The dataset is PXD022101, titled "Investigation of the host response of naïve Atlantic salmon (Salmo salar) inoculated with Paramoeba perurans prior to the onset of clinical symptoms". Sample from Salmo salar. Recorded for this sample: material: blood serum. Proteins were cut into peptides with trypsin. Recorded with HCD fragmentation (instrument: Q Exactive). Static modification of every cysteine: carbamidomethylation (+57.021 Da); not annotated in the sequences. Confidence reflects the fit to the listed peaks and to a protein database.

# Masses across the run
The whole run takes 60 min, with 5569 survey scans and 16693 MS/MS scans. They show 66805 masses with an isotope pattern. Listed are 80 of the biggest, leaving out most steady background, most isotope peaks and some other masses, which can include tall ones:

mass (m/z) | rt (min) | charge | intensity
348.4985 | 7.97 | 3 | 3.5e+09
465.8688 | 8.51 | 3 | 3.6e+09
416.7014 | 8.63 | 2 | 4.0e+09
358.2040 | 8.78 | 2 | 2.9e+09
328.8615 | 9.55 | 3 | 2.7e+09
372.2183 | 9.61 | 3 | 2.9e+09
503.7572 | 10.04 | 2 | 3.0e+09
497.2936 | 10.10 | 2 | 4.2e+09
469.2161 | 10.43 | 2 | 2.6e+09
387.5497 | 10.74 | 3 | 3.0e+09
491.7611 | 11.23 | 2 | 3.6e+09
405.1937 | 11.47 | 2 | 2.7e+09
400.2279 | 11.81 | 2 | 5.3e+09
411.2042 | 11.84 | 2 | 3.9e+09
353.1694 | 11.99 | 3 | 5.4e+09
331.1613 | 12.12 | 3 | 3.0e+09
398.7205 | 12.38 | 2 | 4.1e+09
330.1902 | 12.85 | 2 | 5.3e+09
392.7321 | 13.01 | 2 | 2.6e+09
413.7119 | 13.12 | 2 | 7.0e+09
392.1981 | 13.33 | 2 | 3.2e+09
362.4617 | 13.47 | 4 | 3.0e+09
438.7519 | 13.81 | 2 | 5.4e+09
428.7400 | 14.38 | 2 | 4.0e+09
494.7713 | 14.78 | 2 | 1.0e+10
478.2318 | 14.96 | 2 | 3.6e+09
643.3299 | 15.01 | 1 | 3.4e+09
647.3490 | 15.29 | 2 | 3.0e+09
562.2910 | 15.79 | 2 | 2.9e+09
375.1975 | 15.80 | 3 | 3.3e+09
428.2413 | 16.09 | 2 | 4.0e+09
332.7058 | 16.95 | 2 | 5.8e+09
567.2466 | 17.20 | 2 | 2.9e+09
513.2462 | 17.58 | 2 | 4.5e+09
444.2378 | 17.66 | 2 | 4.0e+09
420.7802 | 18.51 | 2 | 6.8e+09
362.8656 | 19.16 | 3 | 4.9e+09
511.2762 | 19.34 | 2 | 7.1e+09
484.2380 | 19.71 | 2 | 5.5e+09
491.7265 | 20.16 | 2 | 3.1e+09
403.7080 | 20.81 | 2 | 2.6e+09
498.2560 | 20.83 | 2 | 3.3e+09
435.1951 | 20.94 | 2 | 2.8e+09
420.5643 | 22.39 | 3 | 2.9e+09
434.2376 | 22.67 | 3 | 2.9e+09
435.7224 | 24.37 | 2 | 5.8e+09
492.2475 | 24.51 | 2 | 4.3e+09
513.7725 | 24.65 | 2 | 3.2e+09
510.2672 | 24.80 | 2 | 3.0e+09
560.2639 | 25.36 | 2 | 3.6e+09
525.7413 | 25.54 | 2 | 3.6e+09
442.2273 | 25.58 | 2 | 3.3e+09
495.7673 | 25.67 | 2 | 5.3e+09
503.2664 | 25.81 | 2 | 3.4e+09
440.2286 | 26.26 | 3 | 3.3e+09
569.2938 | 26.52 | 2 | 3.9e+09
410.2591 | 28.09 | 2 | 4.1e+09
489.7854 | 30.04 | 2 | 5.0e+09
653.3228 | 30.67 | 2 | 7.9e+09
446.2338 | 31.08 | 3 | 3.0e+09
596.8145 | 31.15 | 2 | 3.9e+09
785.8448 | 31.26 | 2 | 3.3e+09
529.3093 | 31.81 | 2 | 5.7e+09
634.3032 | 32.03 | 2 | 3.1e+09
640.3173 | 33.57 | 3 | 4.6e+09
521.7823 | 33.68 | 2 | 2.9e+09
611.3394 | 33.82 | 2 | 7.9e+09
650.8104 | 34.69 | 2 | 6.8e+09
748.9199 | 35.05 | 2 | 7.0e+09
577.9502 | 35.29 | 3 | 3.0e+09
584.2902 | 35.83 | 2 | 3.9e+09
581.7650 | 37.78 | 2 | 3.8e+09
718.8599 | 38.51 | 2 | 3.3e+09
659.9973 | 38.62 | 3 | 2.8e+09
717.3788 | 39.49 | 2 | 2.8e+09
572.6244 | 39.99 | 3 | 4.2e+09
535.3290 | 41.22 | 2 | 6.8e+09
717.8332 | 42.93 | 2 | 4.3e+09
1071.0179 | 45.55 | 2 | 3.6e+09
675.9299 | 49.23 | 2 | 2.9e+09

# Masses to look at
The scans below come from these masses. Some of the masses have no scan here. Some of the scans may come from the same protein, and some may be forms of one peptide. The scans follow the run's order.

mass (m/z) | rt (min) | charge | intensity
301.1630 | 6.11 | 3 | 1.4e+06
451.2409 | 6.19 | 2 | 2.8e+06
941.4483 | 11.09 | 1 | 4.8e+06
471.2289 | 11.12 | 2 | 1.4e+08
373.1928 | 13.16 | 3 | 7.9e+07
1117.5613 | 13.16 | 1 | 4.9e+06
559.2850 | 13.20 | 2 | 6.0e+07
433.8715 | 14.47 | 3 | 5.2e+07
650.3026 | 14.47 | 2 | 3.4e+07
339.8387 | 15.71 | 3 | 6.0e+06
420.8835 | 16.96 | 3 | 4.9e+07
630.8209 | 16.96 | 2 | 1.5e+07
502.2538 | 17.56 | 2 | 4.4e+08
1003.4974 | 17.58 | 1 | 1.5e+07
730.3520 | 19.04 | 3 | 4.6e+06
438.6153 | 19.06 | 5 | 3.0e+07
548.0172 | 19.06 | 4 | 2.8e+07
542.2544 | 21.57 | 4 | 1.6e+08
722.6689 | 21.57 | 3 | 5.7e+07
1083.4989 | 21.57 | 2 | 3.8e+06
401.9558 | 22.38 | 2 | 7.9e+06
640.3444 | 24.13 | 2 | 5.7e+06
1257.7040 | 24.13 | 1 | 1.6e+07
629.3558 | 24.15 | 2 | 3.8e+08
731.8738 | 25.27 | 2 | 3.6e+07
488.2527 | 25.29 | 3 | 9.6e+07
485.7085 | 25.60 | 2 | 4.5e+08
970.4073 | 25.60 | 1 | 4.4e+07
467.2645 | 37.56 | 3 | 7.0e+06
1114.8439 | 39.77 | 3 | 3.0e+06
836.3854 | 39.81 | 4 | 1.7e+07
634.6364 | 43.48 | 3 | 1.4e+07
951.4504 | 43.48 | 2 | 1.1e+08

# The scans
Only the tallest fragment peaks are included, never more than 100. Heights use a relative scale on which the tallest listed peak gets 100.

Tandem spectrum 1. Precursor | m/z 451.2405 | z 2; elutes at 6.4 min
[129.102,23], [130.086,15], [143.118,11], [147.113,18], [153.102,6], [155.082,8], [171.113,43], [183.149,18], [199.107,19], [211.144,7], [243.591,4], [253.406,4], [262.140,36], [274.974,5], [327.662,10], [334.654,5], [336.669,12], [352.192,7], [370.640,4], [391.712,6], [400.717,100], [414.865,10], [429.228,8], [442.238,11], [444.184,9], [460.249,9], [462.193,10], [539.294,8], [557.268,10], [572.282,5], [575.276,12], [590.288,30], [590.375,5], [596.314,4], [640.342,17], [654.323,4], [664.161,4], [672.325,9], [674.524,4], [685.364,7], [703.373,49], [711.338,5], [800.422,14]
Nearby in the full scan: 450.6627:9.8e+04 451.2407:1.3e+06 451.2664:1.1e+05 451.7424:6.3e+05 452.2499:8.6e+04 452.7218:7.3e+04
Explained peaks:
147.113  y1 +K
262.140  y2 +D
590.288  y5 +GRD
703.373  y6 +L
352.192  y6^2
800.422  y7 +P
400.717  y7^2
199.107  b2 +TP
640.342  b6
129.102  y1-18
130.086  y1-17
572.282  y5-18
685.364  y6-18
391.712  y7-18^2
171.113  a2
442.238  precursor-18^2
183.149  internal PL-28
211.144  internal PL
444.184  internal GRDD
539.294  internal PLGRD
654.323  internal PLGRDD
Best candidate: TPLGRDDK
Match confidence: 99%
Next best: none

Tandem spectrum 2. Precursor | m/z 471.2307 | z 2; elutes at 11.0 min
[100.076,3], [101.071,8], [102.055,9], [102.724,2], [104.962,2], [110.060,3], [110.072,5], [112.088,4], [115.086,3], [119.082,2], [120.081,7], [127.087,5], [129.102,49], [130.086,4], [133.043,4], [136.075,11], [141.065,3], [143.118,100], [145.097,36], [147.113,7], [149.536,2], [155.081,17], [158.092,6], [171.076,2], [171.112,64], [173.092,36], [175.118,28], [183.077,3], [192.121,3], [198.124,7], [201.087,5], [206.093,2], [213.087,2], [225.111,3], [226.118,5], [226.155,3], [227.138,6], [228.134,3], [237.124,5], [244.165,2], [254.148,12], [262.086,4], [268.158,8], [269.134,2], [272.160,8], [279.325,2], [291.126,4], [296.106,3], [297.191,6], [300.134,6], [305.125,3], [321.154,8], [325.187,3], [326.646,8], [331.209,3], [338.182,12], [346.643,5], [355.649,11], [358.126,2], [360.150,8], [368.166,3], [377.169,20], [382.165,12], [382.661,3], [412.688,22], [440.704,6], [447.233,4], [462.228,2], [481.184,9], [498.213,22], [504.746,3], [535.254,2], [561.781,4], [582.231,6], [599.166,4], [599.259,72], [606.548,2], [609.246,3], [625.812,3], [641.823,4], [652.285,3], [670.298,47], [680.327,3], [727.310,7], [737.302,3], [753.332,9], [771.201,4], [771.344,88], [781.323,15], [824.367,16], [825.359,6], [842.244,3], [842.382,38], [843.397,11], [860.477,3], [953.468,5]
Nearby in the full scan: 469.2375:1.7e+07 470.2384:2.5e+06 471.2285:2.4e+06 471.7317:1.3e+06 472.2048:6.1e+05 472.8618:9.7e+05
Explained peaks:
175.118  y1 +R
338.182  y2 +Y
498.213  y3 +C
599.259  y4 +T
300.134  y4^2
670.298  y5 +A
771.344  y6 +T
842.382  y7 +A
171.112  b2 +VA
272.160  b3 +T
158.092  y1-17
321.154  y2-17
481.184  y3-17
582.231  y4-17
291.126  y4-18^2
652.285  y5-18
326.646  y5-18^2
753.332  y6-18
377.169  y6-18^2
824.367  y7-18
825.359  y7-17
412.688  y7-18^2
254.148  b3-18
325.187  b4-18
143.118  a2
244.165  a3
145.097  internal AT-28
155.081  internal AT-18
173.092  internal AT
262.086  internal TC
112.088  Imm-R-17
133.043  Imm-C(cam)
136.075  Imm-Y
Best candidate: VATATCYR
Match confidence: 99%
Next best: none

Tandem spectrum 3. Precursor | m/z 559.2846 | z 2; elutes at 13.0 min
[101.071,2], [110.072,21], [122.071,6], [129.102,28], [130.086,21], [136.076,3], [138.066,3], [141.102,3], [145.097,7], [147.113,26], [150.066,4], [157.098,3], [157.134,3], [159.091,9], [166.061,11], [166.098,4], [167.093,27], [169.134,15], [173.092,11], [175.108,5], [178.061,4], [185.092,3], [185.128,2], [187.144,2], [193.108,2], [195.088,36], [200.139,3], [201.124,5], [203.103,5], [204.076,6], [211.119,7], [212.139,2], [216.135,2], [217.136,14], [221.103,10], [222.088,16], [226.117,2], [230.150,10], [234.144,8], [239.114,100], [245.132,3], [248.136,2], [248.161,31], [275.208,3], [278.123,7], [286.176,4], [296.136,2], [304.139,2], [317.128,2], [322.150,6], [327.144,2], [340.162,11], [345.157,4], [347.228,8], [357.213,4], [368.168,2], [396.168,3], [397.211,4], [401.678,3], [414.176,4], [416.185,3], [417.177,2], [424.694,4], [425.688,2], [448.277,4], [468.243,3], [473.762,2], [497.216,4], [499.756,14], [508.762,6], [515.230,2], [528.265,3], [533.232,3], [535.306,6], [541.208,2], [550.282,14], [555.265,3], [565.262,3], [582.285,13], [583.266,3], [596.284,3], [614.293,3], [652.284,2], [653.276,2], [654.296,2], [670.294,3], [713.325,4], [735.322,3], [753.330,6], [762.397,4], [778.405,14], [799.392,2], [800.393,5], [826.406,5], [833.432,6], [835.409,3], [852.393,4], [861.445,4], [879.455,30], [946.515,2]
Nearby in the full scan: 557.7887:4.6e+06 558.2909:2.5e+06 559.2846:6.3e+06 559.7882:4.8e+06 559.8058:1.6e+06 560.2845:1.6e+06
Explained peaks:
147.113  y1 +K
248.161  y2 +T
347.228  y3 +V
448.277  y4 +T
535.306  y5 +S
778.405  y7 +GW
879.455  y8 +T
508.762  y9^2 +H
239.114  b2 +TH
340.162  b3 +T
583.266  b5 +GW
670.294  b6 +S
129.102  y1-18
130.086  y1-17
230.150  y2-18
861.445  y8-18
499.756  y9-18^2
221.103  b2-18
322.150  b3-18
652.284  b6-18
753.330  b7-18
852.393  b8-18
211.119  a2
555.265  a5
550.282  precursor-18^2
201.124  internal TV
278.123  internal HTG-18
296.136  internal HTG
327.144  internal TGW-18
345.157  internal TGW
110.072  Imm-H
159.091  Imm-W
Best candidate: THTGWSTVTK
Match confidence: 99%
Next best: none

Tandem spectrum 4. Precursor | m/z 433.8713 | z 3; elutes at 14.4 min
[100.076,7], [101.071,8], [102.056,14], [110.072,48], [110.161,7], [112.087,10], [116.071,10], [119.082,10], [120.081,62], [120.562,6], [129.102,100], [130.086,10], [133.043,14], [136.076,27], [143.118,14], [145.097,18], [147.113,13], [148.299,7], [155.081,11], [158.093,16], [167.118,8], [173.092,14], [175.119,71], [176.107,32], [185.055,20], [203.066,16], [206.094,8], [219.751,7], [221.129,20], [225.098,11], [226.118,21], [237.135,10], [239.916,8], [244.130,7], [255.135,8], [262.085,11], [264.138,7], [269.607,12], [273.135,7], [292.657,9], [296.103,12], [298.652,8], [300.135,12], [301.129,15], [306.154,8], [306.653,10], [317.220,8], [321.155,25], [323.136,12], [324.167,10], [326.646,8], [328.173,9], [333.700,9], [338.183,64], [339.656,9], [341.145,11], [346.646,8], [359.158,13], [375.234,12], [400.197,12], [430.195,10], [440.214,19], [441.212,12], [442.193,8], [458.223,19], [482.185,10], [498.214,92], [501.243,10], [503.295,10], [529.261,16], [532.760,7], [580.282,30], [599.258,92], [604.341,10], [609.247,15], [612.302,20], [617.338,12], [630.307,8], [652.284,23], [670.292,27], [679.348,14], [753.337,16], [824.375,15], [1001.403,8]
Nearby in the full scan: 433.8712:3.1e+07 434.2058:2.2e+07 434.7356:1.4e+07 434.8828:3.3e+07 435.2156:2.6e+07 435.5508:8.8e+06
Relative to scan 2, the neutral mass is about 358.15 Da heavier. The peaks in common include that scan's y1, y2, y3, y4, y4^2 and y5. Shifted by that mass: that scan's b2 to 529.261 (b5 here), b3 to 630.307 (b6 here).
Explained peaks:
175.119  y1 +R
338.183  y2 +Y
498.214  y3 +C
599.258  y4 +T
300.135  y4^2
670.292  y5 +A
359.158  b3 +DDK
458.223  b4 +V
529.261  b5 +A
630.307  b6 +T
158.093  y1-17
321.155  y2-17
652.284  y5-18
326.646  y5-18^2
753.337  y6-18
824.375  y7-18
341.145  b3-18
440.214  b4-18
612.302  b6-18
306.653  b6-18^2
203.066  a2
145.097  internal AT-28
155.081  internal AT-18
173.092  internal AT
244.130  internal DK
262.085  internal TC
112.087  Imm-R-17
133.043  Imm-C(cam)
136.076  Imm-Y
Best candidate: DDKVATATCYR
Match confidence: 99%
Next best: none

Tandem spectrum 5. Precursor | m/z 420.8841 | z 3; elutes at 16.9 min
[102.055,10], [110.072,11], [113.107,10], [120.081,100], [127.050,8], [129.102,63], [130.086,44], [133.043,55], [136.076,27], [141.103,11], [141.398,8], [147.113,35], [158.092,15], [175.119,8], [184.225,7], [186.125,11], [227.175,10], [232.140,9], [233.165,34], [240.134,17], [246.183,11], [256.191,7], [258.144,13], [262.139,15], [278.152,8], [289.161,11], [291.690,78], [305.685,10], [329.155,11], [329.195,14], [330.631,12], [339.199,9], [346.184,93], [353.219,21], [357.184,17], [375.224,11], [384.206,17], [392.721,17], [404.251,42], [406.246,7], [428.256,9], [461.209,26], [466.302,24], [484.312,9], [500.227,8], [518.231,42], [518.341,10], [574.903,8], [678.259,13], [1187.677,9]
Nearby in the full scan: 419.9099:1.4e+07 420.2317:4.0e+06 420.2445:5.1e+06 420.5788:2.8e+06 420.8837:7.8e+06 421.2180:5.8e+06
Explained peaks:
175.119  y1 +R
232.140  y2 +G
289.161  y3 +G
346.184  y4 +G
461.209  y5 +D
518.231  y6 +G
678.259  y7 +C
258.144  b2 +EK
484.312  b4 +LL
158.092  y1-17
329.155  y4-17
330.631  y7-18^2
240.134  b2-18
353.219  b3-18
466.302  b4-18
102.055  a1
133.043  Imm-C(cam)
Best candidate: EKLLVCGDGGGR
Match confidence: 99%
Next best: none

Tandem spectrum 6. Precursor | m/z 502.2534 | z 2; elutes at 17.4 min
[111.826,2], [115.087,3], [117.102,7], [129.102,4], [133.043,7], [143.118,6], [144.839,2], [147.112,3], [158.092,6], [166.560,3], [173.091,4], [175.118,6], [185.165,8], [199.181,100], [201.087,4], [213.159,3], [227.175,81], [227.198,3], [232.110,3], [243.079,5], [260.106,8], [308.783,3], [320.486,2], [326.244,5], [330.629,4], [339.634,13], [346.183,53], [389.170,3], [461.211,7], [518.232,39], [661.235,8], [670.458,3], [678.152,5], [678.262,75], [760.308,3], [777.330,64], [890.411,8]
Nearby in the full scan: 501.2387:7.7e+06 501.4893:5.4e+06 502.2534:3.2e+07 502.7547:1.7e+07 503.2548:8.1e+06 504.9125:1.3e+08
Against scan 5, the neutral mass is about 257.14 Da lighter. Shared peaks include scan 5's y1, y4, y5, y6 and y7. Shifted by that mass: scan 5's b4 to 227.175 (b2 here).
Explained peaks:
175.118  y1 +R
346.183  y4 +GGG
461.211  y5 +D
518.232  y6 +G
678.262  y7 +C
339.634  y7^2
777.330  y8 +V
389.170  y8^2
890.411  y9 +L
227.175  b2 +LL
326.244  b3 +V
158.092  y1-17
661.235  y7-17
330.629  y7-18^2
760.308  y8-17
199.181  a2
185.165  internal LV-28
213.159  internal LV
232.110  internal VC-28
260.106  internal VC
133.043  Imm-C(cam)
Best candidate: LLVCGDGGGR
Match confidence: 99%
Next best: none

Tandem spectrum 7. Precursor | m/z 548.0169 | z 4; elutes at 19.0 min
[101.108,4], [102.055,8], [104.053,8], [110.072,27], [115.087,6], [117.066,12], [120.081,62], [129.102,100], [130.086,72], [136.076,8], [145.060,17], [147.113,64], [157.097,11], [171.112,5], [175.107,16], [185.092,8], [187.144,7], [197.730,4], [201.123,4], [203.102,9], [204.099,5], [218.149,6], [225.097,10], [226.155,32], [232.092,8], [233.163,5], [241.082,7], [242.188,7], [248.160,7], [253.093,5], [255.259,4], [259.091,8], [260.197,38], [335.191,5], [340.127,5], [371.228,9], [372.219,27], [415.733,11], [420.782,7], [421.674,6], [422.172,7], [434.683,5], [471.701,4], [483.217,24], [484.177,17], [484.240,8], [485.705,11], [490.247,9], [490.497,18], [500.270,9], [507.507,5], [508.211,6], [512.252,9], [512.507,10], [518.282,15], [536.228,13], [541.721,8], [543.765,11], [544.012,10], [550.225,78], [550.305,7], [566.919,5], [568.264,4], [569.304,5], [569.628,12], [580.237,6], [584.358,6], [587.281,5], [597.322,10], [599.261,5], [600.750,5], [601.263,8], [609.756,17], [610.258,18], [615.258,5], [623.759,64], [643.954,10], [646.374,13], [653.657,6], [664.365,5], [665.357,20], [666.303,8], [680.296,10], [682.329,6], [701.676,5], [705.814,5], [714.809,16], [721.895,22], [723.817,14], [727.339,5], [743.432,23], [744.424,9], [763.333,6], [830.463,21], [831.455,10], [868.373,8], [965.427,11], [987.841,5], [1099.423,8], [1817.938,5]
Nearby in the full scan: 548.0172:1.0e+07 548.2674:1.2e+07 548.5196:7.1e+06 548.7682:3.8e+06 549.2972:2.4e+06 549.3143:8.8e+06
Explained peaks:
147.113  y1 +K
260.197  y2 +I
518.282  y4 +EE
646.374  y5 +K
743.432  y6 +P
372.219  y6^2
830.463  y7 +S
415.733  y7^2
569.304  y14^3
490.247  y16^4 +HD
682.329  y17^3 +S
145.060  b2 +SG
232.092  b3 +S
484.177  b5 +HD
421.674  b8^2 +SRD
485.705  b9^2 +Q
1099.423  b10 +E
550.225  b10^2
623.759  b11^2 +F
680.296  b12^2 +I
723.817  b13^2 +S
965.427  b17^2
643.954  b17^3
129.102  y1-18
130.086  y1-17
242.188  y2-18
371.228  y3-18
500.270  y4-18
665.357  y11-18^2
714.809  b13-18^2
763.333  b14-18^2
117.066  a2
204.099  a3
543.765  precursor-17^4
157.097  internal SP-28
185.092  internal SP
201.123  internal IS
225.097  internal SH
226.155  internal PK
241.082  internal EE-18
253.093  internal HD
259.091  internal EE
340.127  internal SHD
484.240  internal PKEE
597.322  internal PKEEI
101.108  Imm-K
102.055  Imm-E
110.072  Imm-H
120.081  Imm-F
490.497  y16^4 M+1
544.012  precursor-17^4 M+1
Best candidate: SGSHDSRDQEFISPKEEIK
Match confidence: 99%
Next best: none

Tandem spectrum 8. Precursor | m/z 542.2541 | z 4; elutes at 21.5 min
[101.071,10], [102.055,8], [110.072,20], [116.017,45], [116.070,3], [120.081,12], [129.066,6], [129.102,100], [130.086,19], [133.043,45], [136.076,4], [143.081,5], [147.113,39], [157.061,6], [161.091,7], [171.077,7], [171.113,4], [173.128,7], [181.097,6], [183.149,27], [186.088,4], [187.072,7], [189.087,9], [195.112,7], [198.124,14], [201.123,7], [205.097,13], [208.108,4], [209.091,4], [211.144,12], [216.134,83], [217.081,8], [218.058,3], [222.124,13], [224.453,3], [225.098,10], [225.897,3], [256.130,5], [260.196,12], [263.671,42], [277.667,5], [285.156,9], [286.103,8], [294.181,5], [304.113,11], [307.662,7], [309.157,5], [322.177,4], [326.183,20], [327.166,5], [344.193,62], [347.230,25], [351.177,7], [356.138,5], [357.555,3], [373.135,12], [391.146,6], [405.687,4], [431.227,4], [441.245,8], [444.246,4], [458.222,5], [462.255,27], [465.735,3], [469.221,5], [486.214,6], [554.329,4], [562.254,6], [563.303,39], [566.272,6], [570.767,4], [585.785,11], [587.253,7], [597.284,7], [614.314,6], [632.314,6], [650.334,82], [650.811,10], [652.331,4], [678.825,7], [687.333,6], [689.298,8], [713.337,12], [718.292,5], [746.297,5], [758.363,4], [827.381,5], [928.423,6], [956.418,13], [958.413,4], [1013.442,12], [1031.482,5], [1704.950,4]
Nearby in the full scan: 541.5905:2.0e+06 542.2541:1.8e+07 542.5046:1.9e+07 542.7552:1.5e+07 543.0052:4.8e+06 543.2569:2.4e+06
Explained peaks:
147.113  y1 +K
260.196  y2 +I
347.230  y3 +S
462.255  y4 +D
563.303  y5 +T
650.334  y6 +S
405.687  y7^2 +C
216.134  b2 +SK
344.193  b3 +Q
441.245  b4 +P
554.329  b5 +I
277.667  b5^2
585.785  b11^2
678.825  b13^2 +EG
129.102  y1-18
130.086  y1-17
444.246  y4-18
198.124  b2-18
326.183  b3-18
327.166  b3-17
161.091  internal ST-28
171.077  internal ST-18
173.128  internal SI-28
183.149  internal PI-28
187.072  internal GE
189.087  internal ST
201.123  internal SI
205.097  internal FG
211.144  internal PI
217.081  internal TD
218.058  internal GC
225.098  internal SH
286.103  internal STD-18
304.113  internal STD
356.138  internal MSH
391.146  internal STDS
469.221  internal IMSH
566.272  internal PIMSH
101.071  Imm-Q
102.055  Imm-E
110.072  Imm-H
120.081  Imm-F
133.043  Imm-C(cam)
Best candidate: SKQPIMSHFGGEGCSTDSIK
Match confidence: 99%
Next best: none

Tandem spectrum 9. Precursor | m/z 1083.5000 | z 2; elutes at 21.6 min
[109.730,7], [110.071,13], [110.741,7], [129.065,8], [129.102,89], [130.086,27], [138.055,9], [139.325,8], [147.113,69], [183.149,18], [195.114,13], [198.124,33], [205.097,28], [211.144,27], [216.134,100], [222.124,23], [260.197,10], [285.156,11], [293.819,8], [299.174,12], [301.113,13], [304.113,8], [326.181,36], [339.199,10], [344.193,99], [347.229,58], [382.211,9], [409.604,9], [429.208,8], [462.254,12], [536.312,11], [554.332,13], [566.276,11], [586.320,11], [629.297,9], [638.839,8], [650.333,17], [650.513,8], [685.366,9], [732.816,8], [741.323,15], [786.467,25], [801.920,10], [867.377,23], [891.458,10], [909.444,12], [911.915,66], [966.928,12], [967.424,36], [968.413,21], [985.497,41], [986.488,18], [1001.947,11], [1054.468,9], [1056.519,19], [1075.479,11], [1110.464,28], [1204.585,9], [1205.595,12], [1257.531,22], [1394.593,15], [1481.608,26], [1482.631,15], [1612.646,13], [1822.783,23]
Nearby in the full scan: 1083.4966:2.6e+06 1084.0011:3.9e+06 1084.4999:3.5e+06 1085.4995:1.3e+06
The same neutral mass as scan 8, at another charge and at about the same time. The peaks in common include scan 8's b2, b3, b5, y1, y2, y3, y4 and y6.
Explained peaks:
147.113  y1 +K
260.197  y2 +I
347.229  y3 +S
462.254  y4 +D
650.333  y6 +ST
867.377  y8 +GC
1110.464  y11 +GGE
1257.531  y12 +F
1394.593  y13 +H
1481.608  y14 +S
741.323  y14^2
1612.646  y15 +M
1822.783  y17 +PI
911.915  y17^2
216.134  b2 +SK
344.193  b3 +Q
554.332  b5 +PI
685.366  b6 +M
909.444  b8 +SH
1056.519  b9 +F
129.102  y1-18
130.086  y1-17
732.816  y14-17^2
966.928  y18-18^2
967.424  y18-17^2
198.124  b2-18
326.181  b3-18
536.312  b5-18
891.458  b8-18
1001.947  b19-17^2
183.149  internal PI-28
205.097  internal FG
211.144  internal PI
301.113  internal GGEG
304.113  internal STD
339.199  internal QPI
566.276  internal PIMSH
110.071  Imm-H
Best candidate: SKQPIMSHFGGEGCSTDSIK
Match confidence: 99%
Next best: none

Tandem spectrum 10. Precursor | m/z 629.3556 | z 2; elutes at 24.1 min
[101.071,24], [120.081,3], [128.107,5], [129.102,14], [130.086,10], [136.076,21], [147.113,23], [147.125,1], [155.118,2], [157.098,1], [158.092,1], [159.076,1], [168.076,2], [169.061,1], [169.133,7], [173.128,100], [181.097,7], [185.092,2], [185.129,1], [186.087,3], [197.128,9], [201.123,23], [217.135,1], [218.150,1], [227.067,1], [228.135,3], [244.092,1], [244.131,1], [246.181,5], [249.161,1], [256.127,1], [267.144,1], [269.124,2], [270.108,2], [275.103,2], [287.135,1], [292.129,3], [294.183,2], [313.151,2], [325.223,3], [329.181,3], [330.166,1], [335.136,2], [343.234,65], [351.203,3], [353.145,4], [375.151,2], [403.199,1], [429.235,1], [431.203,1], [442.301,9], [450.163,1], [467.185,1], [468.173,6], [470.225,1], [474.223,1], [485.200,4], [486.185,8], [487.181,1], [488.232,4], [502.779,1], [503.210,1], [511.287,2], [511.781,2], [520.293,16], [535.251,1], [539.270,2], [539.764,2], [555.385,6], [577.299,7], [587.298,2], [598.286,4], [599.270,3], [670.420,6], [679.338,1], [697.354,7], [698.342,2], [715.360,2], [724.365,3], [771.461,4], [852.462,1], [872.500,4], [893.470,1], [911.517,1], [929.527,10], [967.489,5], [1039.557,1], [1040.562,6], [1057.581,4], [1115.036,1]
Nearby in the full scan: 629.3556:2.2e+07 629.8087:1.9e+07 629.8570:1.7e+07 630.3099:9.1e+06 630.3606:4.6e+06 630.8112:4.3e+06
Explained peaks:
147.113  y1 +K
246.181  y2 +V
343.234  y3 +P
442.301  y4 +V
555.385  y5 +I
670.420  y6 +D
771.461  y7 +T
872.500  y8 +T
929.527  y9 +G
1057.581  y10 +Q
201.123  b2 +TV
329.181  b3 +Q
129.102  y1-18
130.086  y1-17
325.223  y3-18
911.517  y9-18
1040.562  y10-17
520.293  y10-18^2
470.225  b5-17
173.128  a2
158.092  internal QG-28
159.076  internal GT
169.133  internal VP-28
186.087  internal QG
197.128  internal VP
228.135  internal VQ
269.124  internal QGT-18
287.135  internal QGT
330.166  internal TDI
375.151  internal GTTD
429.235  internal TDIV
101.071  Imm-Q
Best candidate: TVQGTTDIVPVK
Match confidence: 99%
Next best: none
Likely also present: YQDKFPEGFK, 2+, precursor 629.81. Ions: b2 292.129, y2 294.183, y3 351.203, b4 535.251, y5 577.299, y6 724.365, y7 852.462, y8 967.489

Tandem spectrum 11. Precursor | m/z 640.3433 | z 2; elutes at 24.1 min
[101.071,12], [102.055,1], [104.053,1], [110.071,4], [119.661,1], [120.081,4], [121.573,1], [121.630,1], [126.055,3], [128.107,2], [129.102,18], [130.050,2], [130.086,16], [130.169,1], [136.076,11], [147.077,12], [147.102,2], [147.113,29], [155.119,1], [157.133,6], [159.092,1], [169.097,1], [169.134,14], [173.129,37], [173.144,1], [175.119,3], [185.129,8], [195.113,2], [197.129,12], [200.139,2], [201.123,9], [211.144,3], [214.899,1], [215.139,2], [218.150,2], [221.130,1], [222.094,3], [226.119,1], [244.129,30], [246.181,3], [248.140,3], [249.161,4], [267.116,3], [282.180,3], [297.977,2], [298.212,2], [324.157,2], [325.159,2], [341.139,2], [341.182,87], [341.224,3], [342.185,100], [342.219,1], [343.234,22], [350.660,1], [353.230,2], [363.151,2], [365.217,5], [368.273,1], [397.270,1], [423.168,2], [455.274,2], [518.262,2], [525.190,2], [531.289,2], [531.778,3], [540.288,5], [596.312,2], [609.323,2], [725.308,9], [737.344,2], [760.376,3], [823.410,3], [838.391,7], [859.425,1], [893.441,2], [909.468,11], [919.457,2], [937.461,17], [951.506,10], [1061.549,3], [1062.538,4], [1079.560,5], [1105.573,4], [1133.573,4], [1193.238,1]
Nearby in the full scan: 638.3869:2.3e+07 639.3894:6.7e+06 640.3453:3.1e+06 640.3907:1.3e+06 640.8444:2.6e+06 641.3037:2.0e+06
Against scan 10, this peptide measures about 21.98 Da heavier. The peaks in common include scan 10's b2, y1, y2 and y3. Moved by the same mass: scan 10's y9 to 951.506, y10 to 1079.560.
Explained peaks:
147.113  y1 +K
246.181  y2 +V
343.234  y3 +P
951.506  y9
1079.560  y10 +Q
540.288  y10^2
201.123  b2 +TV
725.308  b7
838.391  b8 +I
937.461  b9 +V
1133.573  b11 +PV
129.102  y1-18
130.086  y1-17
1062.538  y10-17
531.778  y10-17^2
919.457  b9-18
173.129  a2
909.468  a9
101.071  Imm-Q
Best candidate: TVQGTTDIVPVK with a sodium ion in place of a proton (+21.982 Da) (unlocalised)
Match confidence: 90%
Next best: none

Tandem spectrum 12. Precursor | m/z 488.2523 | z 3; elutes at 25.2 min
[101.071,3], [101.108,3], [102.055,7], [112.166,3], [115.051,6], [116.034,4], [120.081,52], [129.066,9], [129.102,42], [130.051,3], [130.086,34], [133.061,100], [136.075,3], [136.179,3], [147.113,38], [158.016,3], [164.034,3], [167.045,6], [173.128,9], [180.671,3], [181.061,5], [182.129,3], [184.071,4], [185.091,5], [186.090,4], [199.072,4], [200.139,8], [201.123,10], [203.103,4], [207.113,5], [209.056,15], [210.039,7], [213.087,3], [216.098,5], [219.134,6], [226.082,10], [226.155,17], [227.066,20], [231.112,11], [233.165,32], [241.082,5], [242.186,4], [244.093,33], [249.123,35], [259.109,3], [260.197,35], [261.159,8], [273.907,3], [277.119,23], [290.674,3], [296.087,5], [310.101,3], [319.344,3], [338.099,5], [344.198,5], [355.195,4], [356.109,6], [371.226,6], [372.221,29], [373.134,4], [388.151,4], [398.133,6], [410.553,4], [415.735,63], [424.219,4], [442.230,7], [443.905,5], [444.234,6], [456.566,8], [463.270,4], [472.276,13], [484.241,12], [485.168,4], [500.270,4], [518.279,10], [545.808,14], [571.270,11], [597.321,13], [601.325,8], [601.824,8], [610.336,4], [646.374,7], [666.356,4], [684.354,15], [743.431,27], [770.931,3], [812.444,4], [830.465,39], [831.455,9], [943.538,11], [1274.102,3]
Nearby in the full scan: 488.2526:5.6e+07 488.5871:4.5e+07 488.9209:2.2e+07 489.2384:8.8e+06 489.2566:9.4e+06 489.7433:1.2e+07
Relative to scan 7, the neutral mass is about 726.30 Da lighter. Recurring here: that scan's y1, y2, y4, y5, y6, y6^2, y7 and y7^2.
Explained peaks:
147.113  y1 +K
260.197  y2 +I
518.279  y4 +EE
646.374  y5 +K
743.431  y6 +P
372.221  y6^2
830.465  y7 +S
415.735  y7^2
943.538  y8 +I
472.276  y8^2
545.808  y9^2 +F
610.336  y10^2 +E
244.093  b2 +DQ
373.134  b3 +E
129.102  y1-18
130.086  y1-17
242.186  y2-18
371.226  y3-18
500.270  y4-18
812.444  y7-18
463.270  y8-18^2
601.325  y10-18^2
601.824  y10-17^2
226.082  b2-18
227.066  b2-17
356.109  b3-17
216.098  a2
173.128  internal IS-28
185.091  internal SP
201.123  internal IS
226.155  internal PK
233.165  internal FI-28
249.123  internal EF-28
259.109  internal EF-18
261.159  internal FI
277.119  internal EF
355.195  internal PKE
442.230  internal SPKE
484.241  internal PKEE
597.321  internal PKEEI
101.071  Imm-Q
101.108  Imm-K
102.055  Imm-E
120.081  Imm-F
Best candidate: DQEFISPKEEIK
Match confidence: 99%
Next best: none

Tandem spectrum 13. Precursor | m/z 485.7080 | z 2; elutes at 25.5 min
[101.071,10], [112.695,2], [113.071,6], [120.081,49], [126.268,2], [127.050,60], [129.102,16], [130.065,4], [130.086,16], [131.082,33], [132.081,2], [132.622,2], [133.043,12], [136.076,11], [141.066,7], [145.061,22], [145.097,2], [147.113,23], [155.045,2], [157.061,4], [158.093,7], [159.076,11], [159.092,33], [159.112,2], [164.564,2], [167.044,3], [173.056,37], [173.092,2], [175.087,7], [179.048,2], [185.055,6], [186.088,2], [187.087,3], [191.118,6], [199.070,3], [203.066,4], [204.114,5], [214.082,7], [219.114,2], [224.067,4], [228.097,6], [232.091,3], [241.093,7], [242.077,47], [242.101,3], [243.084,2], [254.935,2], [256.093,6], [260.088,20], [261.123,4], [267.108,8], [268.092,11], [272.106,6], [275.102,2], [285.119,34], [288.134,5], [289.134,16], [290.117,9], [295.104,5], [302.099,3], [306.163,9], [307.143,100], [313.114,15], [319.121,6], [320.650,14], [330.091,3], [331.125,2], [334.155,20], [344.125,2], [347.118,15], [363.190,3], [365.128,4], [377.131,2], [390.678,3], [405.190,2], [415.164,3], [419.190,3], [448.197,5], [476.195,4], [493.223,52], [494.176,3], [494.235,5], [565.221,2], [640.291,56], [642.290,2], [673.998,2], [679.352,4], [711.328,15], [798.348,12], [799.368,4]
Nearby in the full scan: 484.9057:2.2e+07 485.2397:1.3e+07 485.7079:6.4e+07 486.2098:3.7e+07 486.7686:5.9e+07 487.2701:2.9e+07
Explained peaks:
147.113  y1 +K
307.143  y2 +C
493.223  y3 +W
640.291  y4 +F
320.650  y4^2
711.328  y5 +A
173.056  b2 +GD
260.088  b3 +S
331.125  b4 +A
129.102  y1-18
130.086  y1-17
289.134  y2-18
290.117  y2-17
476.195  y3-17
390.678  y6-18^2
448.197  y7-18^2
155.045  b2-18
242.077  b3-18
313.114  b4-18
145.061  a2
232.091  a3
131.082  internal SA-28
141.066  internal SA-18
159.076  internal SA
185.055  internal DS-18
191.118  internal AF-28
203.066  internal DS
219.114  internal AF
319.121  internal WC-28
334.155  internal FW
347.118  internal WC
405.190  internal AFW
565.221  internal AFWC
120.081  Imm-F
133.043  Imm-C(cam)
159.092  Imm-W
Best candidate: GDSAFWCK
Match confidence: 99%
Next best: none

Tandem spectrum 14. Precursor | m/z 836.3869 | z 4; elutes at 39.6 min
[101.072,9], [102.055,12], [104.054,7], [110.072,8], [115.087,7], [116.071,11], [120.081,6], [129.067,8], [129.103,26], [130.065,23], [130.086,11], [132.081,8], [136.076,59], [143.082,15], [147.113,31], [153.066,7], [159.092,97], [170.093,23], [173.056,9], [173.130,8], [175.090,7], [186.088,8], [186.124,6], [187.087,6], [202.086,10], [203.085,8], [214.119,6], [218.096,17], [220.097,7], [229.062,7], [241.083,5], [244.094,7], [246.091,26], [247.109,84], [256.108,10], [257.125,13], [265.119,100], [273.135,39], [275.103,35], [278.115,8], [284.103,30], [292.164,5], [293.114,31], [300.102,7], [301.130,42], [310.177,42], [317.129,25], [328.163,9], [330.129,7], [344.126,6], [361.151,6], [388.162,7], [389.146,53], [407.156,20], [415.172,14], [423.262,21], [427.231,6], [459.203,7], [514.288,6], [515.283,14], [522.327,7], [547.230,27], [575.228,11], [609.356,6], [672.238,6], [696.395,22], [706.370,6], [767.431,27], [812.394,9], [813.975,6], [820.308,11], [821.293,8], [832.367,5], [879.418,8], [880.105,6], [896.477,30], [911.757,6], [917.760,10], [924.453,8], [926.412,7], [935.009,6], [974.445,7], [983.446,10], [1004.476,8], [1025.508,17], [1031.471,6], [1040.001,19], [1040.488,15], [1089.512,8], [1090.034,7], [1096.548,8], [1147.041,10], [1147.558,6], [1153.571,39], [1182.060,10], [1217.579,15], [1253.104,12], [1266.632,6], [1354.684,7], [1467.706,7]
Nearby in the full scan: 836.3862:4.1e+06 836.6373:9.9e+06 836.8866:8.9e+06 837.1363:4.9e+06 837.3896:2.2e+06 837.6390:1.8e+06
Explained peaks:
147.113  y1 +K
310.177  y2 +Y
423.262  y3 +L
522.327  y4 +V
609.356  y5 +S
696.395  y6 +S
767.431  y7 +A
896.477  y8 +E
1025.508  y9 +E
1096.548  y10 +A
1153.571  y11 +G
1467.706  y14 +NSL
924.453  y17^2 +HDK
1004.476  y18^2 +C
1040.001  y19^2 +A
1089.512  y20^2 +V
1182.060  y22^2 +AN
1217.579  y23^2 +A
1253.104  y24^2 +A
879.418  y25^3 +M
293.114  b2 +EY
407.156  b3 +N
129.103  y1-18
130.086  y1-17
292.164  y2-18
1031.471  y19-17^2
275.103  b2-18
389.146  b3-18
575.228  b4-18
820.308  b6-18
821.293  b6-17
102.055  a1
265.119  a2
101.072  internal GA-28
115.087  internal AA-28
129.067  internal GA
143.082  internal AA
175.090  internal MA-28
186.088  internal AN
186.124  internal NV-28
203.085  internal MA
214.119  internal NV
218.096  internal NM-28
246.091  internal NM
257.125  internal AAN
273.135  internal NW-28
278.115  internal YN
301.130  internal NW
317.129  internal NMA
328.163  internal AAAN
330.129  internal AEE
388.162  internal NMAA
415.172  internal NWN
104.054  Imm-M
110.072  Imm-H
136.076  Imm-Y
159.092  Imm-W
Best candidate: EYNWNMAAANVACHDKNSLGAEEASSVLYK
Match confidence: 99%
Next best: none

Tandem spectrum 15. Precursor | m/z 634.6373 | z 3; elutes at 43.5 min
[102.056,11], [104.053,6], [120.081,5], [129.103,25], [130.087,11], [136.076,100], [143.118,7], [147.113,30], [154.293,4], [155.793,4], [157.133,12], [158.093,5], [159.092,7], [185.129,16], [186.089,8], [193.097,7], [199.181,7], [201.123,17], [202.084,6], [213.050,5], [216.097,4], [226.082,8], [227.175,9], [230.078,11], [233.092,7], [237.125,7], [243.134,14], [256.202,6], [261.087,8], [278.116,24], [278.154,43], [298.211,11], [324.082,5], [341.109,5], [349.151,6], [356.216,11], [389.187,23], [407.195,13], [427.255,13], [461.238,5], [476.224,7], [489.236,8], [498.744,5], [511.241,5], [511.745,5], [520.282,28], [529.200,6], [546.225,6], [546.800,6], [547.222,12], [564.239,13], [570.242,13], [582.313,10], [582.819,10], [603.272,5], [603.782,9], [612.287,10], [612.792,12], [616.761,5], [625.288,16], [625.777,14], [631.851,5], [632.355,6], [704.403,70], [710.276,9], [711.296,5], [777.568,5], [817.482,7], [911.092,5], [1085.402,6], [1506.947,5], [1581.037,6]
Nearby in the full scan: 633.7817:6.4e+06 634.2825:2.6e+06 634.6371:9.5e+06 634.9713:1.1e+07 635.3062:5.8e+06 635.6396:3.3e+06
Explained peaks:
147.113  y1 +K
278.154  y2 +M
407.195  y3 +E
520.282  y4 +I
704.403  y6 +AL
817.482  y7 +I
278.116  b2 +YN
349.151  b3 +A
564.239  b5 +NT
1085.402  b9
129.103  y1-18
130.087  y1-17
389.187  y3-18
261.087  b2-17
546.225  b5-18
547.222  b5-17
710.276  b6-17
157.133  internal IA-28
158.093  internal NA-28
185.129  internal IA
186.089  internal NA
199.181  internal LI-28
202.084  internal ND-28
216.097  internal NT
227.175  internal LI
230.078  internal ND
243.134  internal IE
298.211  internal IAL
356.216  internal LIE
427.255  internal ALIE
102.056  Imm-E
104.053  Imm-M
136.076  Imm-Y
Best candidate: YNANTYENDIALIEMK
Match confidence: 99%
Next best: none

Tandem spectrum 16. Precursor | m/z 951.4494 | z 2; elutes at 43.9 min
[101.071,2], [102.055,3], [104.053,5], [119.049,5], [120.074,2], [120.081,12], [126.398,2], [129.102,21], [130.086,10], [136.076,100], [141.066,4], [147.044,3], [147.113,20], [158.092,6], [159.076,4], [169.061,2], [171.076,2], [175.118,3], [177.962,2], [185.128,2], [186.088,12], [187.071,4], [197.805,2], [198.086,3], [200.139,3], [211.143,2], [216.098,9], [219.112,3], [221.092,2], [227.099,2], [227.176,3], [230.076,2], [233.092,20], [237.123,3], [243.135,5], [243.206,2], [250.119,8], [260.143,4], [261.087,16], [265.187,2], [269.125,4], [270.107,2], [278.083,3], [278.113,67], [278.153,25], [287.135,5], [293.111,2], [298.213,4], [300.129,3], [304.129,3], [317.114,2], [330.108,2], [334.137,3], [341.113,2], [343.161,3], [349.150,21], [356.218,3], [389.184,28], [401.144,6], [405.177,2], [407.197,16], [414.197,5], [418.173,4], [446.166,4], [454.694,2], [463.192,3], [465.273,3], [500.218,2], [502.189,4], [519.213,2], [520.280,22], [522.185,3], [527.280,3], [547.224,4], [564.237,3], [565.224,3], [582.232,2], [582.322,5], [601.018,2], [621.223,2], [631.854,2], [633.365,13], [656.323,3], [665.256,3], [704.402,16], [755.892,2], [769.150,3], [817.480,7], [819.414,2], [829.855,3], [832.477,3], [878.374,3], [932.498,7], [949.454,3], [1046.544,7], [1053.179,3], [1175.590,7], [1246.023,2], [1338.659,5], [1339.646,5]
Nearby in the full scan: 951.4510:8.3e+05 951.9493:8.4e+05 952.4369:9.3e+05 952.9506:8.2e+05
The same neutral mass as scan 15, in a different charge state and at about the same time. Shared peaks include scan 15's b3, b5, y1, y2, y3, y4, y6 and y7.
Explained peaks:
147.113  y1 +K
278.153  y2 +M
407.197  y3 +E
520.280  y4 +I
633.365  y5 +L
704.402  y6 +A
817.480  y7 +I
932.498  y8 +D
1046.544  y9 +N
1175.590  y10 +E
1338.659  y11 +Y
278.113  b2 +YN
349.150  b3 +A
463.192  b4 +N
564.237  b5 +T
129.102  y1-18
130.086  y1-17
260.143  y2-18
389.184  y3-18
261.087  b2-17
446.166  b4-17
547.224  b5-17
250.119  a2
158.092  internal NA-28
185.128  internal IA
186.088  internal NA
198.086  internal NT-18
216.098  internal NT
227.176  internal LI
230.076  internal ND
243.135  internal IE
269.125  internal ANT-18
287.135  internal ANT
293.111  internal YE
298.213  internal IAL
300.129  internal NAN
343.161  internal NDI
356.218  internal LIE
414.197  internal NDIA
522.185  internal YEND
102.055  Imm-E
104.053  Imm-M
136.076  Imm-Y
Best candidate: YNANTYENDIALIEMK
Match confidence: 99%
Next best: none

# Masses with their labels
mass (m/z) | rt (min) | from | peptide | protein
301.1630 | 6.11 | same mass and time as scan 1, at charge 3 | TPLGRDDK | cfi
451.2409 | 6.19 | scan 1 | TPLGRDDK | cfi
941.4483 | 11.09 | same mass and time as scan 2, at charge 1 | VATATCYR | cfi
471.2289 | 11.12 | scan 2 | VATATCYR | cfi
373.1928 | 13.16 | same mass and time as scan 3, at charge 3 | THTGWSTVTK | cfi
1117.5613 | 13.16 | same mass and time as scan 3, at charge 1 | THTGWSTVTK | cfi
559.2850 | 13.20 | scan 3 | THTGWSTVTK | cfi
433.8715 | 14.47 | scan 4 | DDKVATATCYR | cfi
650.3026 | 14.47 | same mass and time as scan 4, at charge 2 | DDKVATATCYR | cfi
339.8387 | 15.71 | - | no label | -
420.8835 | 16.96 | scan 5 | EKLLVCGDGGGR | cfi
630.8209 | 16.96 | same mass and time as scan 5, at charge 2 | EKLLVCGDGGGR | cfi
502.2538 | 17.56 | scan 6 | LLVCGDGGGR | cfi
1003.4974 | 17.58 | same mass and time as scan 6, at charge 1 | LLVCGDGGGR | cfi
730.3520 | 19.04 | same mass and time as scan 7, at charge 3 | SGSHDSRDQEFISPKEEIK | cfi
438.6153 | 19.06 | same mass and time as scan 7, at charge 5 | SGSHDSRDQEFISPKEEIK | cfi
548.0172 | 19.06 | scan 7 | SGSHDSRDQEFISPKEEIK | cfi
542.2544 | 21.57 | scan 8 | SKQPIMSHFGGEGCSTDSIK | cfi
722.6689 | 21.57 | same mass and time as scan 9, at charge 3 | SKQPIMSHFGGEGCSTDSIK | cfi
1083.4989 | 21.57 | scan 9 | SKQPIMSHFGGEGCSTDSIK | cfi
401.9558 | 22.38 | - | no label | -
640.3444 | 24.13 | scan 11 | TVQGTTDIVPVK with a sodium ion in place of a proton (+21.982 Da); the site is not settled | cfi
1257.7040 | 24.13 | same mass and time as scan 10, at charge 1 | TVQGTTDIVPVK | cfi
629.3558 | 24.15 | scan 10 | TVQGTTDIVPVK | cfi
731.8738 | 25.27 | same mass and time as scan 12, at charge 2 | DQEFISPKEEIK | cfi
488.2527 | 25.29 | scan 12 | DQEFISPKEEIK | cfi
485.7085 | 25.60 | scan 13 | GDSAFWCK | cfi
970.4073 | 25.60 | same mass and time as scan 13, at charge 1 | GDSAFWCK | cfi
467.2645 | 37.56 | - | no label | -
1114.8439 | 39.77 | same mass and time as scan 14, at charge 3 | EYNWNMAAANVACHDKNSLGAEEASSVLYK | cfi
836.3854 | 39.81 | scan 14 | EYNWNMAAANVACHDKNSLGAEEASSVLYK | cfi
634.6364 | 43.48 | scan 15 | YNANTYENDIALIEMK | cfi
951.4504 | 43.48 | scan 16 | YNANTYENDIALIEMK | cfi

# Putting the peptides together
- Scans 1, 2, 3, 4, 5, 6, 7, 8, 9, 10, 11, 12, 13, 14, 15 and 16: 13 peptides of LOW QUALITY PROTEIN: complement factor I (cfi, A0ABM3EF61). These scans cover residues 173-192, 219-260, 291-306, 350-357, 391-409, 505-516, 524-539 and 675-684 of its 687 residues.